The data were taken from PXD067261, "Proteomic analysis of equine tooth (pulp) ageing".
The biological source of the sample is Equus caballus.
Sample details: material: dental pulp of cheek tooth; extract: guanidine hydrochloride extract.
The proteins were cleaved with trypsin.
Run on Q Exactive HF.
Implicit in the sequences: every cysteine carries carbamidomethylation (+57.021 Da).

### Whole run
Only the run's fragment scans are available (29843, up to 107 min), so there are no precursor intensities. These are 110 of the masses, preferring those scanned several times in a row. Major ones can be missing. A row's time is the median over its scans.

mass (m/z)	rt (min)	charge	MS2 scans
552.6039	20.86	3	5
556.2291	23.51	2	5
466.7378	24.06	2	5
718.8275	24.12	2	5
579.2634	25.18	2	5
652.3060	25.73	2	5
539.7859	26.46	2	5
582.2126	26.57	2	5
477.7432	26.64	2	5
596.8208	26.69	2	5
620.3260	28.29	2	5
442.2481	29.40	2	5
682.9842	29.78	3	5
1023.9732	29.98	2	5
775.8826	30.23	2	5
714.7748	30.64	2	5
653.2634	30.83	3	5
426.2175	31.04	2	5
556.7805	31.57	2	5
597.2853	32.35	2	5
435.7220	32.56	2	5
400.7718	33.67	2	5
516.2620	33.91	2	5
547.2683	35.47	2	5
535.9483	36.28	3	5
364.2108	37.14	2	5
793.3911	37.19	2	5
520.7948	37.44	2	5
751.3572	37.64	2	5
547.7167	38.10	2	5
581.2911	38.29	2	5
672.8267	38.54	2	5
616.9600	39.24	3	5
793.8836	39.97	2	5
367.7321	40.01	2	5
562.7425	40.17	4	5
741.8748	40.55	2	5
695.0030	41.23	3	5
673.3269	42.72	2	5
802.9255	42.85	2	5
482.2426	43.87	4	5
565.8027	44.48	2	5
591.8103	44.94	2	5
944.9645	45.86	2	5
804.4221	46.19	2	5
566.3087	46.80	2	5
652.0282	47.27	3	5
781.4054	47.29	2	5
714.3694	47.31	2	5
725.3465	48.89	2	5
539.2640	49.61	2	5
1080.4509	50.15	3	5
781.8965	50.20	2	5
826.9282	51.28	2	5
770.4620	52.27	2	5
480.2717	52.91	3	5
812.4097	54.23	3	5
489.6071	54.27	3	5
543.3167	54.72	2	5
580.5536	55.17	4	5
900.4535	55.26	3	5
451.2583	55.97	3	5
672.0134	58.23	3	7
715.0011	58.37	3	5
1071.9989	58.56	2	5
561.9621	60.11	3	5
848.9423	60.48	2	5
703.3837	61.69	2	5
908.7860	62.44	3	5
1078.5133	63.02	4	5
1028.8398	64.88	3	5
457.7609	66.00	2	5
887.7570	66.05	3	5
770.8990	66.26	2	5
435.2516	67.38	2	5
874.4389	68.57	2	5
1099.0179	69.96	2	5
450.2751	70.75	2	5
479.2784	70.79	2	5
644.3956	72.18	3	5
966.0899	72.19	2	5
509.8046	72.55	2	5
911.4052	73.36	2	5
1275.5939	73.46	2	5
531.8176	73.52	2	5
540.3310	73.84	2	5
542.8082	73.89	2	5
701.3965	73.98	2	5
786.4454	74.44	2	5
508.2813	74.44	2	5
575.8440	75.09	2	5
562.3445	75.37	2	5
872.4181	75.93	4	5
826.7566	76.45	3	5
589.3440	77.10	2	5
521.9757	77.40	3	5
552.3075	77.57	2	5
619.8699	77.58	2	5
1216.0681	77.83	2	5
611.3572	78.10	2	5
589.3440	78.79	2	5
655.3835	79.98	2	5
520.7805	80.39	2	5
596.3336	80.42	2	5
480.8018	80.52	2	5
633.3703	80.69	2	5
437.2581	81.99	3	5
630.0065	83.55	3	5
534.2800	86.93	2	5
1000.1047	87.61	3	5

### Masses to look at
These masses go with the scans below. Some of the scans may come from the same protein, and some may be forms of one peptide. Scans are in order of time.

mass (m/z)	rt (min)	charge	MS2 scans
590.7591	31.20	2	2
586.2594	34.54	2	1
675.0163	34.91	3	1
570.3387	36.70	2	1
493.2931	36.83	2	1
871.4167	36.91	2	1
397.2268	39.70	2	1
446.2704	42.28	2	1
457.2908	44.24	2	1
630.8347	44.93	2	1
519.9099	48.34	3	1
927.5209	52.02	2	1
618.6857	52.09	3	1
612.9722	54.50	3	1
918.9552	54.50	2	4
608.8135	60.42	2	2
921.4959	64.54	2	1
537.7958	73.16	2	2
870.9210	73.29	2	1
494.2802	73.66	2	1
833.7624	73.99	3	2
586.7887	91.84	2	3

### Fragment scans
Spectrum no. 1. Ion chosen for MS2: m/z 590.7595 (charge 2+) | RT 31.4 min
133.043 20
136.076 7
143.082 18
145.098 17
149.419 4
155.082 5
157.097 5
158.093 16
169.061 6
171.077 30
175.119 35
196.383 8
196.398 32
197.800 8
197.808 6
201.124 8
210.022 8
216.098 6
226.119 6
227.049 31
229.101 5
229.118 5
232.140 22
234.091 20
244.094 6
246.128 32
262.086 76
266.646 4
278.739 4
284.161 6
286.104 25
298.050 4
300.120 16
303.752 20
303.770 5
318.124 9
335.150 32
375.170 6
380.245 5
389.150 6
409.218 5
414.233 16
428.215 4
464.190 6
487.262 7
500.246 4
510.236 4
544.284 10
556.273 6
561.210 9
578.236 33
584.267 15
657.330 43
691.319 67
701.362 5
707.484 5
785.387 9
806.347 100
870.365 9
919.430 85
Candidates, best first:
  TCIDINECR - 0.99
Protein: Fibulin-1 (FBLN1, A0A5F5PHD4)
Assignments:
- 133.043: imm C(cam)
- 158.093: y1-NH3
- 175.119: y1
- 201.124: ID-CO internal
- 216.098: NE-CO internal
- 229.118: ID internal
- 234.091: a2
- 244.094: NE internal
- 262.086: b2
- 318.124: y2-NH3
- 335.150: y2
- 375.170: b3
- 389.150: CID internal
- 464.190: y3
- 561.210: y4-NH3
- 578.236: y4
- 691.319: y5
- 806.347: y6
- 919.430: y7

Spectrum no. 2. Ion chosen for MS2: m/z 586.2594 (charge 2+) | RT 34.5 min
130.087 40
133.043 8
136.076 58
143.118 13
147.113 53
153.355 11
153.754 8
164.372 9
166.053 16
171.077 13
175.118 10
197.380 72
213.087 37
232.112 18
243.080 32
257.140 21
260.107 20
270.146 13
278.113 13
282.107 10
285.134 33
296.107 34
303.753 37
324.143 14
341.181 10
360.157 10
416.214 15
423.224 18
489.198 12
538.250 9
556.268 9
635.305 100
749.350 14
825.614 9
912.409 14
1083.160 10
Candidates, best first:
  VCYNPDFEK - 0.99
Protein: Glutathione S-transferase (A0A3Q2I9R9)
Assignments:
- 130.087: y1-NH3
- 133.043: imm C(cam)
- 136.076: imm Y
- 147.113: y1
- 213.087: PD internal
- 232.112: a2
- 260.107: b2
- 278.113: YN internal
- 360.157: PDF internal
- 423.224: y3
- 489.198: PDFE internal
- 538.250: y4
- 635.305: y5
- 749.350: y6
- 912.409: y7

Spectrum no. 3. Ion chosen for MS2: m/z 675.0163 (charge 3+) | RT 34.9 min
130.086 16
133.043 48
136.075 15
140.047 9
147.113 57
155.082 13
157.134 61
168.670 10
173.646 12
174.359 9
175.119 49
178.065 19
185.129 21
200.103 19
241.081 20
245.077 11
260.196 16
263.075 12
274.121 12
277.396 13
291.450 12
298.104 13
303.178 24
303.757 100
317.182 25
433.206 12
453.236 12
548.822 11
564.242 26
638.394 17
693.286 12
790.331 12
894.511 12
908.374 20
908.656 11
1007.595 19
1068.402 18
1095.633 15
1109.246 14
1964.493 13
Candidates, best first:
  LAQDEEGNASLQQHQLIK selected as M+1 - 0.90
Protein: Dihydrolipoamide acetyltransferase component of pyruvate dehydrogenase complex (PDHX, A0A3Q2H4F7)
Assignments:
- 130.086: y1-NH3
- 147.113: y1
- 157.134: a2
- 185.129: b2
- 260.196: y2
- 638.394: y5
- 894.511: y7
- 1007.595: y8

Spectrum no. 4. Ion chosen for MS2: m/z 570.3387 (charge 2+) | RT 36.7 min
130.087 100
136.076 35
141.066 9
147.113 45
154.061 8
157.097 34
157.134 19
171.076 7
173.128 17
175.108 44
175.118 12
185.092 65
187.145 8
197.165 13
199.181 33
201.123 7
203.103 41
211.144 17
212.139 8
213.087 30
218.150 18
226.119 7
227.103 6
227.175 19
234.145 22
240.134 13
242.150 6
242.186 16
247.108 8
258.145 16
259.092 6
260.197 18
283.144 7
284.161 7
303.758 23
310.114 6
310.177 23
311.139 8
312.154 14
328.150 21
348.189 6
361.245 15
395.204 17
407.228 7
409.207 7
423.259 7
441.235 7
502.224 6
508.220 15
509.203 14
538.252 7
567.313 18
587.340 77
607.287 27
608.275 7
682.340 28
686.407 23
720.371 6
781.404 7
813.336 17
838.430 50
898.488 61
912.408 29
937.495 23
Candidates, best first:
  KLPDVPETLK - 0.99
Protein: Large ribosomal subunit protein uL30 (RPL7, A0A3Q2IA43)
Assignments:
- 130.087: y1-NH3
- 147.113: y1
- 242.186: b2
- 260.197: y2
- 312.154: PDV internal
- 328.150: PET internal
- 361.245: y3
- 409.207: PDVP internal
- 441.235: y8-NH3 2+
- 538.252: PDVPE internal
- 587.340: y5
- 686.407: y6
- 898.488: y8
Another precursor seems to contribute: TTVGVDGSLYK, 2+, precursor 570.30. Ions: b2 203.103, y2 310.177, y3 423.259, y5 567.313, y6 682.340, y7 781.404, y8 838.430, y9 937.495

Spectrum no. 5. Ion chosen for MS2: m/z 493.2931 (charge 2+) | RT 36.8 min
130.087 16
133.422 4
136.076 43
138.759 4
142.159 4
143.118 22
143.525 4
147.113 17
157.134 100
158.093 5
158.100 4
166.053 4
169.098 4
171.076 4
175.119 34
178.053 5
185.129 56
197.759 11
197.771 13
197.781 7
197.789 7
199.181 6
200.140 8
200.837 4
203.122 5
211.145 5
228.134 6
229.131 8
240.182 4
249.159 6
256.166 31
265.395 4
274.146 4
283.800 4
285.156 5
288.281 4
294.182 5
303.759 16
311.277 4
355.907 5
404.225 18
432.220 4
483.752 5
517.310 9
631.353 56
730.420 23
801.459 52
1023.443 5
Candidates, best first:
  ALAVNISAAR - 0.99
Protein: Chaperonin containing TCP1 subunit 6A (CCT6A, F7CG77)
Assignments:
- 157.134: a2
- 158.093: y1-NH3
- 175.119: y1
- 185.129: b2
- 200.140: NI-CO internal
- 228.134: NI internal
- 229.131: y2-NH3
- 256.166: b3
- 285.156: AVN internal
- 404.225: y4
- 517.310: y5
- 631.353: y6
- 730.420: y7
- 801.459: y8

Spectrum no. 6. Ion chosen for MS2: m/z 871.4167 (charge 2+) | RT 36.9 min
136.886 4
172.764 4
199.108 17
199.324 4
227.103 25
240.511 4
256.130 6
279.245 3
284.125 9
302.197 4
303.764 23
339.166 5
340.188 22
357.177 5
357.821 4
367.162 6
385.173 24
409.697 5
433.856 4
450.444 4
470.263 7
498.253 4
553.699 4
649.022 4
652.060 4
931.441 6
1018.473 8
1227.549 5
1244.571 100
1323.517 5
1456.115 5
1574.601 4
Candidates, best first:
  TGPEIPESGPSAGVCQR - 0.90
Protein: Latent-transforming growth factor beta-binding protein 4 (LTBP4, A0A3Q2GSE1)
Assignments:
- 199.108: PE-CO internal
- 227.103: PE internal
- 256.130: b3
- 284.125: GPE internal
- 340.188: PEI internal
- 357.177: a4
- 367.162: b4-H2O
- 385.173: b4
- 470.263: a5
- 498.253: b5
- 931.441: y9
- 1018.473: y10
- 1227.549: y12-NH3
- 1244.571: y12

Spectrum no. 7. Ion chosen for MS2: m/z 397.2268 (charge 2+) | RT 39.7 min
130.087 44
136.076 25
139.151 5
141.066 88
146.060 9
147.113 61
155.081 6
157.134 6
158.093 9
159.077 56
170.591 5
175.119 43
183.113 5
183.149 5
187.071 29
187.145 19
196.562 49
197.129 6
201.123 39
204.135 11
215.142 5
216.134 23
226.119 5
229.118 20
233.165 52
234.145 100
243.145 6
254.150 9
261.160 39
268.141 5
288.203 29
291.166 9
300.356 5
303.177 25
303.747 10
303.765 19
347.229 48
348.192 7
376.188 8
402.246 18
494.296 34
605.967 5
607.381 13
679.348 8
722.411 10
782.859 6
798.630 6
Candidates, best first:
  ADLFLSK - 0.50
  ADIFLSK - 0.50
Leucine and isoleucine cannot be told apart here.
Protein: Serpin B6 (SERPINB6, A0A9L0SEM8)
Assignments under the best match:
- 130.087: y1-NH3
- 147.113: y1
- 159.077: a2
- 187.071: b2
- 216.134: y2-H2O
- 234.145: y2
- 347.229: y3
- 348.192: FLS internal
- 376.188: DLF internal
- 494.296: y4
- 607.381: y5
- 722.411: y6

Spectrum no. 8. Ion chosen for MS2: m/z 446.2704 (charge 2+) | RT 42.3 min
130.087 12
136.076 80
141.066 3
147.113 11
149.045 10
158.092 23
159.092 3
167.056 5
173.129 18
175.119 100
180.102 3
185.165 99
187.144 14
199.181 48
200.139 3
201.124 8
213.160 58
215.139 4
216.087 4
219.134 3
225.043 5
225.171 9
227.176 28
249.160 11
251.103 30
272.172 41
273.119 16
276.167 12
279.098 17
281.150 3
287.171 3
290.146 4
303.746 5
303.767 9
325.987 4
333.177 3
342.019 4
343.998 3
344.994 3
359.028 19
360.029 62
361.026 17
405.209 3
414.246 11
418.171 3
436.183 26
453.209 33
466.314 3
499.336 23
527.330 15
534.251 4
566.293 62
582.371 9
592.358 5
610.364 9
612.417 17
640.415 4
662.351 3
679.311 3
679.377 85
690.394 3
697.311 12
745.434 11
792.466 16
Candidates, best first:
  VLIIYDR - 0.99
Protein: Alpha-1-antiproteinase 2 (P38029)
Assignments:
- 136.076: imm Y
- 158.092: y1-NH3
- 175.119: y1
- 185.165: a2
- 199.181: LI-CO internal
- 213.160: b2
- 227.176: LI internal
- 251.103: YD-CO internal
- 273.119: y2-NH3
- 279.098: YD internal
- 290.146: y2
- 436.183: y3-NH3
- 453.209: y3
- 566.293: y4
- 662.351: y5-NH3
- 679.377: y5
- 792.466: y6

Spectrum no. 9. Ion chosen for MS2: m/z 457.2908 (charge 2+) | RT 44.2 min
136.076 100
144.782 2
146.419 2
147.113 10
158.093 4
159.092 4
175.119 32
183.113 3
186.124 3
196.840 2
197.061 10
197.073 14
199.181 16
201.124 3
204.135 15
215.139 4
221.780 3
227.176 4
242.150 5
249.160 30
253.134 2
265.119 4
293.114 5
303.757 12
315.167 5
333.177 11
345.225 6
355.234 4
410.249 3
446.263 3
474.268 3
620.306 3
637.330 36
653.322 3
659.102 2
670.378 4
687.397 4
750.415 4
Candidates, best first:
  ILQLIEGK - 0.99
Protein: 3'(2'),5'-bisphosphate nucleotidase 1 (BPNT1, F6UIC2)
Assignments:
- 147.113: y1
- 186.124: y2-H2O
- 199.181: a2
- 204.135: y2
- 227.176: b2
- 315.167: y3-H2O
- 333.177: y3
- 355.234: b3
- 446.263: y4
- 670.378: y6-NH3

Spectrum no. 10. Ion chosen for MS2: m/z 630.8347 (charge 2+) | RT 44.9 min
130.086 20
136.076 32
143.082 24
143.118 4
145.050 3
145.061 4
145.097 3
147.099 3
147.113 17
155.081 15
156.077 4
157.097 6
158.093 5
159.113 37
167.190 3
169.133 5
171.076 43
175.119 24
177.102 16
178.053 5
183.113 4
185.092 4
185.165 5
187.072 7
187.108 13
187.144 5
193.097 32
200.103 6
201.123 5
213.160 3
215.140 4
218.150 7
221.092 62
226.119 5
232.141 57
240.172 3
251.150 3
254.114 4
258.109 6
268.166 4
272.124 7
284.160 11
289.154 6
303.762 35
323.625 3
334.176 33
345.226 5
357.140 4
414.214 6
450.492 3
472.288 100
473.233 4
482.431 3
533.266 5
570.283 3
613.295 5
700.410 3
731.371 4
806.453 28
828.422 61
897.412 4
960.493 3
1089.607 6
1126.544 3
Candidates, best first:
  GYLVPSGDPSLR - 0.99
Protein: Latent-transforming growth factor beta-binding protein 4 (LTBP4, A0A3Q2GSE1)
Assignments:
- 136.076: imm Y
- 145.061: SG internal
- 157.097: PS-CO internal
- 158.093: y1-NH3
- 175.119: y1
- 183.113: SL-H2O internal
- 185.092: PS internal
- 185.165: LV-CO internal
- 193.097: a2
- 201.123: SL internal
- 213.160: LV internal
- 221.092: b2
- 284.160: VPS internal
- 334.176: b3
- 357.140: PSGD internal
- 472.288: y4
- 570.283: y5-NH3
- 731.371: y7
- 828.422: y8

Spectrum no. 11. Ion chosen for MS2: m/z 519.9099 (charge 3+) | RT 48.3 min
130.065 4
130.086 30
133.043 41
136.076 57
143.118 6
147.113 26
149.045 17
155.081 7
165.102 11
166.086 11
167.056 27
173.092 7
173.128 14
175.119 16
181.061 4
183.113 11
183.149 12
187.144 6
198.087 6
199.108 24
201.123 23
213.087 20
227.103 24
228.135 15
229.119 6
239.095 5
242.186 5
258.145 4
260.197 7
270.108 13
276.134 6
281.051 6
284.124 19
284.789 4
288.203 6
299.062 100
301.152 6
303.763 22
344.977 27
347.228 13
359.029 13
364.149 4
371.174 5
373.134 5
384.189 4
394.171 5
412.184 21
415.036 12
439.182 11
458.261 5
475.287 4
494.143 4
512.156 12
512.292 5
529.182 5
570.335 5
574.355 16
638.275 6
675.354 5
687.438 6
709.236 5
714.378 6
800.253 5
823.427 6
Candidates, best first: no peptide assigned

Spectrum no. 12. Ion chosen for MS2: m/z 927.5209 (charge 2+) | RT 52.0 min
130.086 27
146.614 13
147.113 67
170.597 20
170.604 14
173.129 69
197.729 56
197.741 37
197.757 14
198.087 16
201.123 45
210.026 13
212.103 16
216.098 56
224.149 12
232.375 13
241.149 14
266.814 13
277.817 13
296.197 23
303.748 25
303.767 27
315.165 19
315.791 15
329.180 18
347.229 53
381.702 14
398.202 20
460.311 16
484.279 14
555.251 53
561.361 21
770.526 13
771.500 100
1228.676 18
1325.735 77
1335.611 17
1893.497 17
Candidates, best first:
  LSINTPNSQQPLTITVK - 0.99
Protein: Complement C3 (C3, A0A9L0RG95)
Assignments:
- 130.086: y1-NH3
- 147.113: y1
- 173.129: a2
- 198.087: NT-H2O internal
- 201.123: b2
- 212.103: PN internal
- 216.098: NT internal
- 296.197: b3-H2O
- 315.165: SIN internal
- 329.180: INT internal
- 347.229: y3
- 460.311: y4
- 555.251: PNSQQ internal
- 561.361: y5
- 771.500: y7
- 1228.676: y11
- 1325.735: y12

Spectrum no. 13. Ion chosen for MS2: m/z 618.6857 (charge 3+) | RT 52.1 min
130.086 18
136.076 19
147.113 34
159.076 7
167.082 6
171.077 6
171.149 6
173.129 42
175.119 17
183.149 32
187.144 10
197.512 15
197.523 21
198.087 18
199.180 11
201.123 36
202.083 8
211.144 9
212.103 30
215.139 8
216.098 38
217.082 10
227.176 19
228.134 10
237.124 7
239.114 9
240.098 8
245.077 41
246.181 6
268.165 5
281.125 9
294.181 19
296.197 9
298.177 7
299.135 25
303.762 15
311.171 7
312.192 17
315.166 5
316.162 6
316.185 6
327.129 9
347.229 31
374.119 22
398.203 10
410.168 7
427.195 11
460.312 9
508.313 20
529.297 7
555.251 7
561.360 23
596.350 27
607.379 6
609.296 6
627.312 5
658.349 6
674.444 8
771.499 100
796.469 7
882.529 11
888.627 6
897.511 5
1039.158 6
The same neutral mass as scan 12, at another charge and at about the same time. The peaks in common include that scan's b2, y1, y3, y4, y5 and y7.
Candidates, best first:
  LSINTPNSQQPLTITVK - 0.99
Protein: Complement C3 (C3, A0A9L0RG95)
Assignments:
- 130.086: y1-NH3
- 147.113: y1
- 173.129: a2
- 201.123: b2
- 246.181: y2
- 281.125: PNS-H2O internal
- 294.181: PLT-H2O internal
- 296.197: b3-H2O
- 298.177: TIT-H2O internal
- 299.135: PNS internal
- 312.192: PLT internal
- 315.166: SIN internal
- 316.185: TIT internal
- 347.229: y3
- 427.195: NTPN internal
- 460.312: y4
- 529.297: b5
- 555.251: PNSQQ internal
- 561.360: y5
- 674.444: y6
- 771.499: y7
- 882.529: y8-NH3

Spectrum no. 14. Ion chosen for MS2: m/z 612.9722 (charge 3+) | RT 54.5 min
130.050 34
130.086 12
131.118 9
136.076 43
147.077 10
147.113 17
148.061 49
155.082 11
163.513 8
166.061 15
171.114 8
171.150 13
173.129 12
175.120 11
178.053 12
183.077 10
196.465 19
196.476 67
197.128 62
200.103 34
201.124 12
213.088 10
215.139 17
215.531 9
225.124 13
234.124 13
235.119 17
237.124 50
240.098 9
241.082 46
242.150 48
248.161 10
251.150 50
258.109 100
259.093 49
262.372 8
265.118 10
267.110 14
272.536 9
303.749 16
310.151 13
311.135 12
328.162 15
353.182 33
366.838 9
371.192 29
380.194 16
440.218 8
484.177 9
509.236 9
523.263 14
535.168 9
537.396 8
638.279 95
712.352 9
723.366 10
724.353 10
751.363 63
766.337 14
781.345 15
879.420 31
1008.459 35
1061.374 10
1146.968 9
Candidates, best first:
  LHEEEIQELQAQIQE - 0.99
Protein: Vimentin (VIM, F7B5C4)
Assignments:
- 130.050: y1-H2O
- 148.061: y1
- 251.150: b2
- 258.109: y2-H2O
- 259.093: y2-NH3
- 328.162: QAQ internal
- 371.192: y3-H2O
- 380.194: b3
- 440.218: b7 2+
- 509.236: b4
- 638.279: b5
- 723.366: a6
- 751.363: b6
- 879.420: b7
- 1008.459: b8

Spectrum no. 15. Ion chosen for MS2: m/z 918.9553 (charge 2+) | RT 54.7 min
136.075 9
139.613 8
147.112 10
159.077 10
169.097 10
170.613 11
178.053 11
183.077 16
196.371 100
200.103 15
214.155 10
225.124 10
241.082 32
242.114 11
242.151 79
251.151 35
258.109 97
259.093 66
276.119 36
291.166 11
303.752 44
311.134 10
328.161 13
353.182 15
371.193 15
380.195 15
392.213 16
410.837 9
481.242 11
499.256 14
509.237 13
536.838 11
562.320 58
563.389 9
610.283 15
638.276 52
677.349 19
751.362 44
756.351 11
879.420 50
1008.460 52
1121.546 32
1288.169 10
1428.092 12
The same neutral mass as scan 14, at another charge and at about the same time. The peaks in common include that scan's b2, b3, b4, b5, b6, b7 and b8.
Candidates, best first:
  LHEEEIQELQAQIQE - 0.99
Protein: Vimentin (VIM, F7B5C4)
Assignments:
- 200.103: QA internal
- 214.155: IQ-CO internal
- 242.151: IQ internal
- 251.151: b2
- 258.109: y2-H2O
- 259.093: y2-NH3
- 276.119: y2
- 328.161: QAQ internal
- 371.193: y3-H2O
- 380.195: b3
- 481.242: a4
- 499.256: y4-H2O
- 509.237: b4
- 610.283: a5
- 638.276: b5
- 751.362: b6
- 879.420: b7
- 1008.460: b8
- 1121.546: b9

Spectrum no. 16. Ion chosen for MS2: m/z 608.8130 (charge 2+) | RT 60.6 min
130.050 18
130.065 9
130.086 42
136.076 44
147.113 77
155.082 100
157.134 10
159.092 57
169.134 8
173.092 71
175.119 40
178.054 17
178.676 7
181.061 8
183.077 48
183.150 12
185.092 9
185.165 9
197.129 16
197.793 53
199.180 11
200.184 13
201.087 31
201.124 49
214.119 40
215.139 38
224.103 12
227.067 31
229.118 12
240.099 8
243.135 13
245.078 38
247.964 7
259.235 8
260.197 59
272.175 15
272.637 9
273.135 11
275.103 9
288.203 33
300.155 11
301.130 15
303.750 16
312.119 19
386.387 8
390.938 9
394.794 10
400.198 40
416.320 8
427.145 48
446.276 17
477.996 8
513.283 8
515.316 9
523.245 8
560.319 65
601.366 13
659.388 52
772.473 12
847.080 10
Candidates, best first:
  EAEDIVNWLK - 0.99
Protein: Protein disulfide-isomerase (P4HB, F7B821)
Assignments:
- 130.086: y1-NH3
- 147.113: y1
- 159.092: imm W
- 173.092: a2
- 183.077: b2-H2O
- 201.087: b2
- 201.124: DI-CO internal
- 214.119: VN internal
- 227.067: ED-H2O internal
- 229.118: DI internal
- 245.078: ED internal
- 260.197: y2
- 273.135: NW-CO internal
- 301.130: NW internal
- 312.119: b3-H2O
- 400.198: VNW internal
- 427.145: b4-H2O
- 446.276: y3
- 513.283: IVNW internal
- 560.319: y4
- 659.388: y5
- 772.473: y6

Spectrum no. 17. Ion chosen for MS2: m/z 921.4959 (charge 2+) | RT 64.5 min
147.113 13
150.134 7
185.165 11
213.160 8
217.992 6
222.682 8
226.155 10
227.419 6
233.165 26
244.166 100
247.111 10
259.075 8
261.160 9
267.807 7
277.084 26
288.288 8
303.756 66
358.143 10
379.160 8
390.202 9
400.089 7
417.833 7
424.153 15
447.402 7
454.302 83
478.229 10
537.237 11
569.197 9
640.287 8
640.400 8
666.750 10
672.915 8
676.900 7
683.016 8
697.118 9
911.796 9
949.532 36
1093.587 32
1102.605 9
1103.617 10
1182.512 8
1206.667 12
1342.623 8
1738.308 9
Candidates, best first:
  LFEM(ox)VLGSPPDSVPLPK - 0.90
Protein: MICOS complex subunit MIC60 (IMMT, F6R6Y0)
Assignments:
- 147.113: y1
- 185.165: VL-CO internal
- 213.160: VL internal
- 226.155: y2-H2O
- 233.165: a2
- 244.166: y2
- 247.111: M(ox)V internal
- 259.075: EM(ox)-H2O internal
- 261.160: b2
- 277.084: EM(ox) internal
- 390.202: b3
- 424.153: FEM(ox) internal
- 454.302: y4
- 537.237: b4
- 640.400: y6
- 949.532: y9
- 1093.587: y11
- 1206.667: y12

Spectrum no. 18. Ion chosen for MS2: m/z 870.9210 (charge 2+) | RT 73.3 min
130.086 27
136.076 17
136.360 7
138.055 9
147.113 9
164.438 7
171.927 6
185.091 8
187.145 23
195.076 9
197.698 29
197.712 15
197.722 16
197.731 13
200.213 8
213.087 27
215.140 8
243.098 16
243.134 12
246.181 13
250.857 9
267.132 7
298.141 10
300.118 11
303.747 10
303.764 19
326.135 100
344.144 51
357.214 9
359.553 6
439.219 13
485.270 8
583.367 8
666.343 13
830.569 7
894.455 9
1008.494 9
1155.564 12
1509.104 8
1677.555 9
Candidates, best first:
  (ac)-AETLEFNDIYQEVK - 0.99
Protein: FACT complex subunit SSRP1 (SSRP1, F6YII2)
Assignments:
- 130.086: y1-NH3
- 136.076: imm Y
- 147.113: y1
- 187.145: TL-CO internal
- 215.140: TL internal
- 243.098: b2
- 243.134: LE internal
- 246.181: y2
- 326.135: b3-H2O
- 344.144: b3
- 357.214: y3-H2O
- 439.219: b4-H2O
- 485.270: y4-H2O
- 666.343: y5
- 894.455: y7
- 1008.494: y8
- 1155.564: y9

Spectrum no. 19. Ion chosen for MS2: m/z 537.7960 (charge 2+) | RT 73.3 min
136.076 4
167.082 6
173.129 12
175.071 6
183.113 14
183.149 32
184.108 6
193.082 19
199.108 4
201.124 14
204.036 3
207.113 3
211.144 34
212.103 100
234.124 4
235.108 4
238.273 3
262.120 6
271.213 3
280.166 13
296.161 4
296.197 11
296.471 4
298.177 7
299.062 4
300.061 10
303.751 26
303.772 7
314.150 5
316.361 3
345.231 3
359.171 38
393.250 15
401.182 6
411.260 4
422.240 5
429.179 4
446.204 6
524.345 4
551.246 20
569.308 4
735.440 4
Candidates, best first:
  ISLPLPNFSS - 0.98
Protein: Vimentin (VIM, F7B5C4)
Assignments:
- 173.129: a2
- 175.071: y2-H2O
- 183.113: b2-H2O
- 193.082: y2
- 201.124: b2
- 280.166: SLP-H2O internal
- 296.197: b3-H2O
- 298.177: SLP internal
- 359.171: PNF internal
- 393.250: b4-H2O
- 411.260: b4
- 422.240: PLPN internal
- 446.204: PNFS internal
- 524.345: b5
- 551.246: y5
- 569.308: PLPNF internal
- 735.440: b7

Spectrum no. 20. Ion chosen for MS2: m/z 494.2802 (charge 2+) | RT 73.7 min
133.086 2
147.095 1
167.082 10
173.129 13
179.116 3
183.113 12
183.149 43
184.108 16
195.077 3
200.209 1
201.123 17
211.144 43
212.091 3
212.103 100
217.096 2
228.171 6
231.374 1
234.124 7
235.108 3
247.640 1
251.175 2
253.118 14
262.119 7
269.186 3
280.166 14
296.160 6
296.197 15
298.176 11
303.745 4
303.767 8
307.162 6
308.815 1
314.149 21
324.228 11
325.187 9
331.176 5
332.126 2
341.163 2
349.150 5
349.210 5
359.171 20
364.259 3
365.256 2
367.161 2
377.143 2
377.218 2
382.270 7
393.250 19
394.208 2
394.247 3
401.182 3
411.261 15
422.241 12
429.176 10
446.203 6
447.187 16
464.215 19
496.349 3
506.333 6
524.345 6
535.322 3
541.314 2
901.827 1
Against scan 19, the neutral mass is about 87.03 Da lighter. Recurring here: that scan's b2, b4 and b5. Moved by the same mass: scan 19's y5 to 464.215 (y4 here).
Candidates, best first:
  ISLPLPNFS - 0.95
Protein: Vimentin (VIM, F7B5C4)
Assignments:
- 173.129: a2
- 183.113: b2-H2O
- 201.123: b2
- 235.108: y2-H2O
- 253.118: y2
- 280.166: SLP-H2O internal
- 296.197: b3-H2O
- 298.176: SLP internal
- 324.228: LPL internal
- 325.187: LPN internal
- 349.150: y3-H2O
- 359.171: PNF internal
- 367.161: y3
- 393.250: b4-H2O
- 411.261: b4
- 422.241: PLPN internal
- 446.203: y4-H2O
- 447.187: y4-NH3
- 464.215: y4
- 496.349: a5
- 506.333: b5-H2O
- 524.345: b5

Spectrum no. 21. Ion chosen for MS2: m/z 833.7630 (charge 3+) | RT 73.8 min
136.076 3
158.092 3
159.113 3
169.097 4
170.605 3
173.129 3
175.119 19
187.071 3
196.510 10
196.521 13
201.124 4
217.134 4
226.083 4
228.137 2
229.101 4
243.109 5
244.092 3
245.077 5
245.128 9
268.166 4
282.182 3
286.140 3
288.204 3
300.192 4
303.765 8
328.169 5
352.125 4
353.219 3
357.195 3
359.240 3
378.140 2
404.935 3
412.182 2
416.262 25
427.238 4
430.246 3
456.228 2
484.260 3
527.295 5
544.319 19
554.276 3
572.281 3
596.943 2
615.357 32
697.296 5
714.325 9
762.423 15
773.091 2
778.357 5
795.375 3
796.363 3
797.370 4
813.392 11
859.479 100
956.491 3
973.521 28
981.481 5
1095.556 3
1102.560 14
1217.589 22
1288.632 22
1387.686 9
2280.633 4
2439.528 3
Candidates, best first:
  VSNGAGPMVVSLVADENPFAQGALR - 0.99
Protein: Gelsolin (GSN, Q28372)
Assignments:
- 158.092: y1-NH3
- 159.113: a2
- 169.097: b2-H2O
- 173.129: SL-CO internal
- 175.119: y1
- 187.071: AD internal
- 201.124: SL internal
- 217.134: PF-CO internal
- 226.083: EN-H2O internal
- 229.101: PM internal
- 243.109: NGA internal
- 244.092: EN internal
- 245.077: DE internal
- 245.128: PF internal
- 282.182: VSL-H2O internal
- 286.140: VAD internal
- 288.204: y2
- 300.192: VSL internal
- 328.169: PMV internal
- 359.240: y3
- 412.182: b5-NH3
- 416.262: y4
- 427.238: PMVV internal
- 430.246: y8 2+
- 527.295: y5-NH3
- 544.319: y5
- 572.281: PFAQGA internal
- 615.357: y6
- 697.296: b8-NH3
- 714.325: b8
- 762.423: y7
- 795.375: b9-H2O
- 796.363: b9-NH3
- 813.392: b9
- 859.479: y8
- 956.491: y9-NH3
- 973.521: y9
- 981.481: b11-H2O
- 1095.556: b12-NH3
- 1102.560: y10
- 1217.589: y11
- 1288.632: y12
- 1387.686: y13

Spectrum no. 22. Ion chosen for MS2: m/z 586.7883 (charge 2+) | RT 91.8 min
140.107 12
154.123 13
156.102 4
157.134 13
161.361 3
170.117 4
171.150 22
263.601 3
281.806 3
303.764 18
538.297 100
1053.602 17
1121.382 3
Candidates, best first: unassigned

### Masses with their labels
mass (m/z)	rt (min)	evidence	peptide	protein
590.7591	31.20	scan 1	TCIDINECR	FBLN1
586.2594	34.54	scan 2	VCYNPDFEK	Glutathione S-transferase (A0A3Q2I9R9)
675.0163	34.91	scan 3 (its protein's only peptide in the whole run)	LAQDEEGNASLQQHQLIK selected as M+1	PDHX (rests on one peptide)
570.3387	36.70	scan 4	KLPDVPETLK	RPL7
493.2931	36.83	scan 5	ALAVNISAAR	CCT6A
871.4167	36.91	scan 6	TGPEIPESGPSAGVCQR	LTBP4
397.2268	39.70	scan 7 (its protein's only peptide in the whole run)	ADLFLSK (I or L uncertain)	SERPINB6 (rests on one peptide)
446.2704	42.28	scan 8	VLIIYDR	Alpha-1-antiproteinase 2 (P38029)
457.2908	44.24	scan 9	ILQLIEGK	BPNT1
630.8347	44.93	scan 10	GYLVPSGDPSLR	LTBP4
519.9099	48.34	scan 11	not assigned	-
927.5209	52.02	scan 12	LSINTPNSQQPLTITVK	Complement C3 (A0A9L0RG95)
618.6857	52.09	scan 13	LSINTPNSQQPLTITVK	Complement C3 (A0A9L0RG95)
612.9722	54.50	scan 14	LHEEEIQELQAQIQE	VIM
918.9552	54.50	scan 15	LHEEEIQELQAQIQE	VIM
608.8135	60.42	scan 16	EAEDIVNWLK	P4HB
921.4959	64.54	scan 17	LFEM(ox)VLGSPPDSVPLPK	IMMT
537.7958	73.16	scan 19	ISLPLPNFSS	VIM
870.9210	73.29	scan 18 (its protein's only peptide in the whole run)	(ac)-AETLEFNDIYQEVK	SSRP1 (rests on one peptide)
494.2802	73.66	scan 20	ISLPLPNFS	VIM
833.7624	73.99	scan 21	VSNGAGPMVVSLVADENPFAQGALR	GSN
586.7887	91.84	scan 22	not assigned	-

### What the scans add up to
- Scans 6 and 10: 2 peptides of Latent-transforming growth factor beta-binding protein 4 (LTBP4, A0A3Q2GSE1). These scans cover residues 536-552 and 1240-1251 of its 1625 residues.
- Scans 14, 15, 19 and 20: 3 peptides of Vimentin (VIM, F7B5C4). These scans cover residues 237-251 and 411-420 of its 471 residues.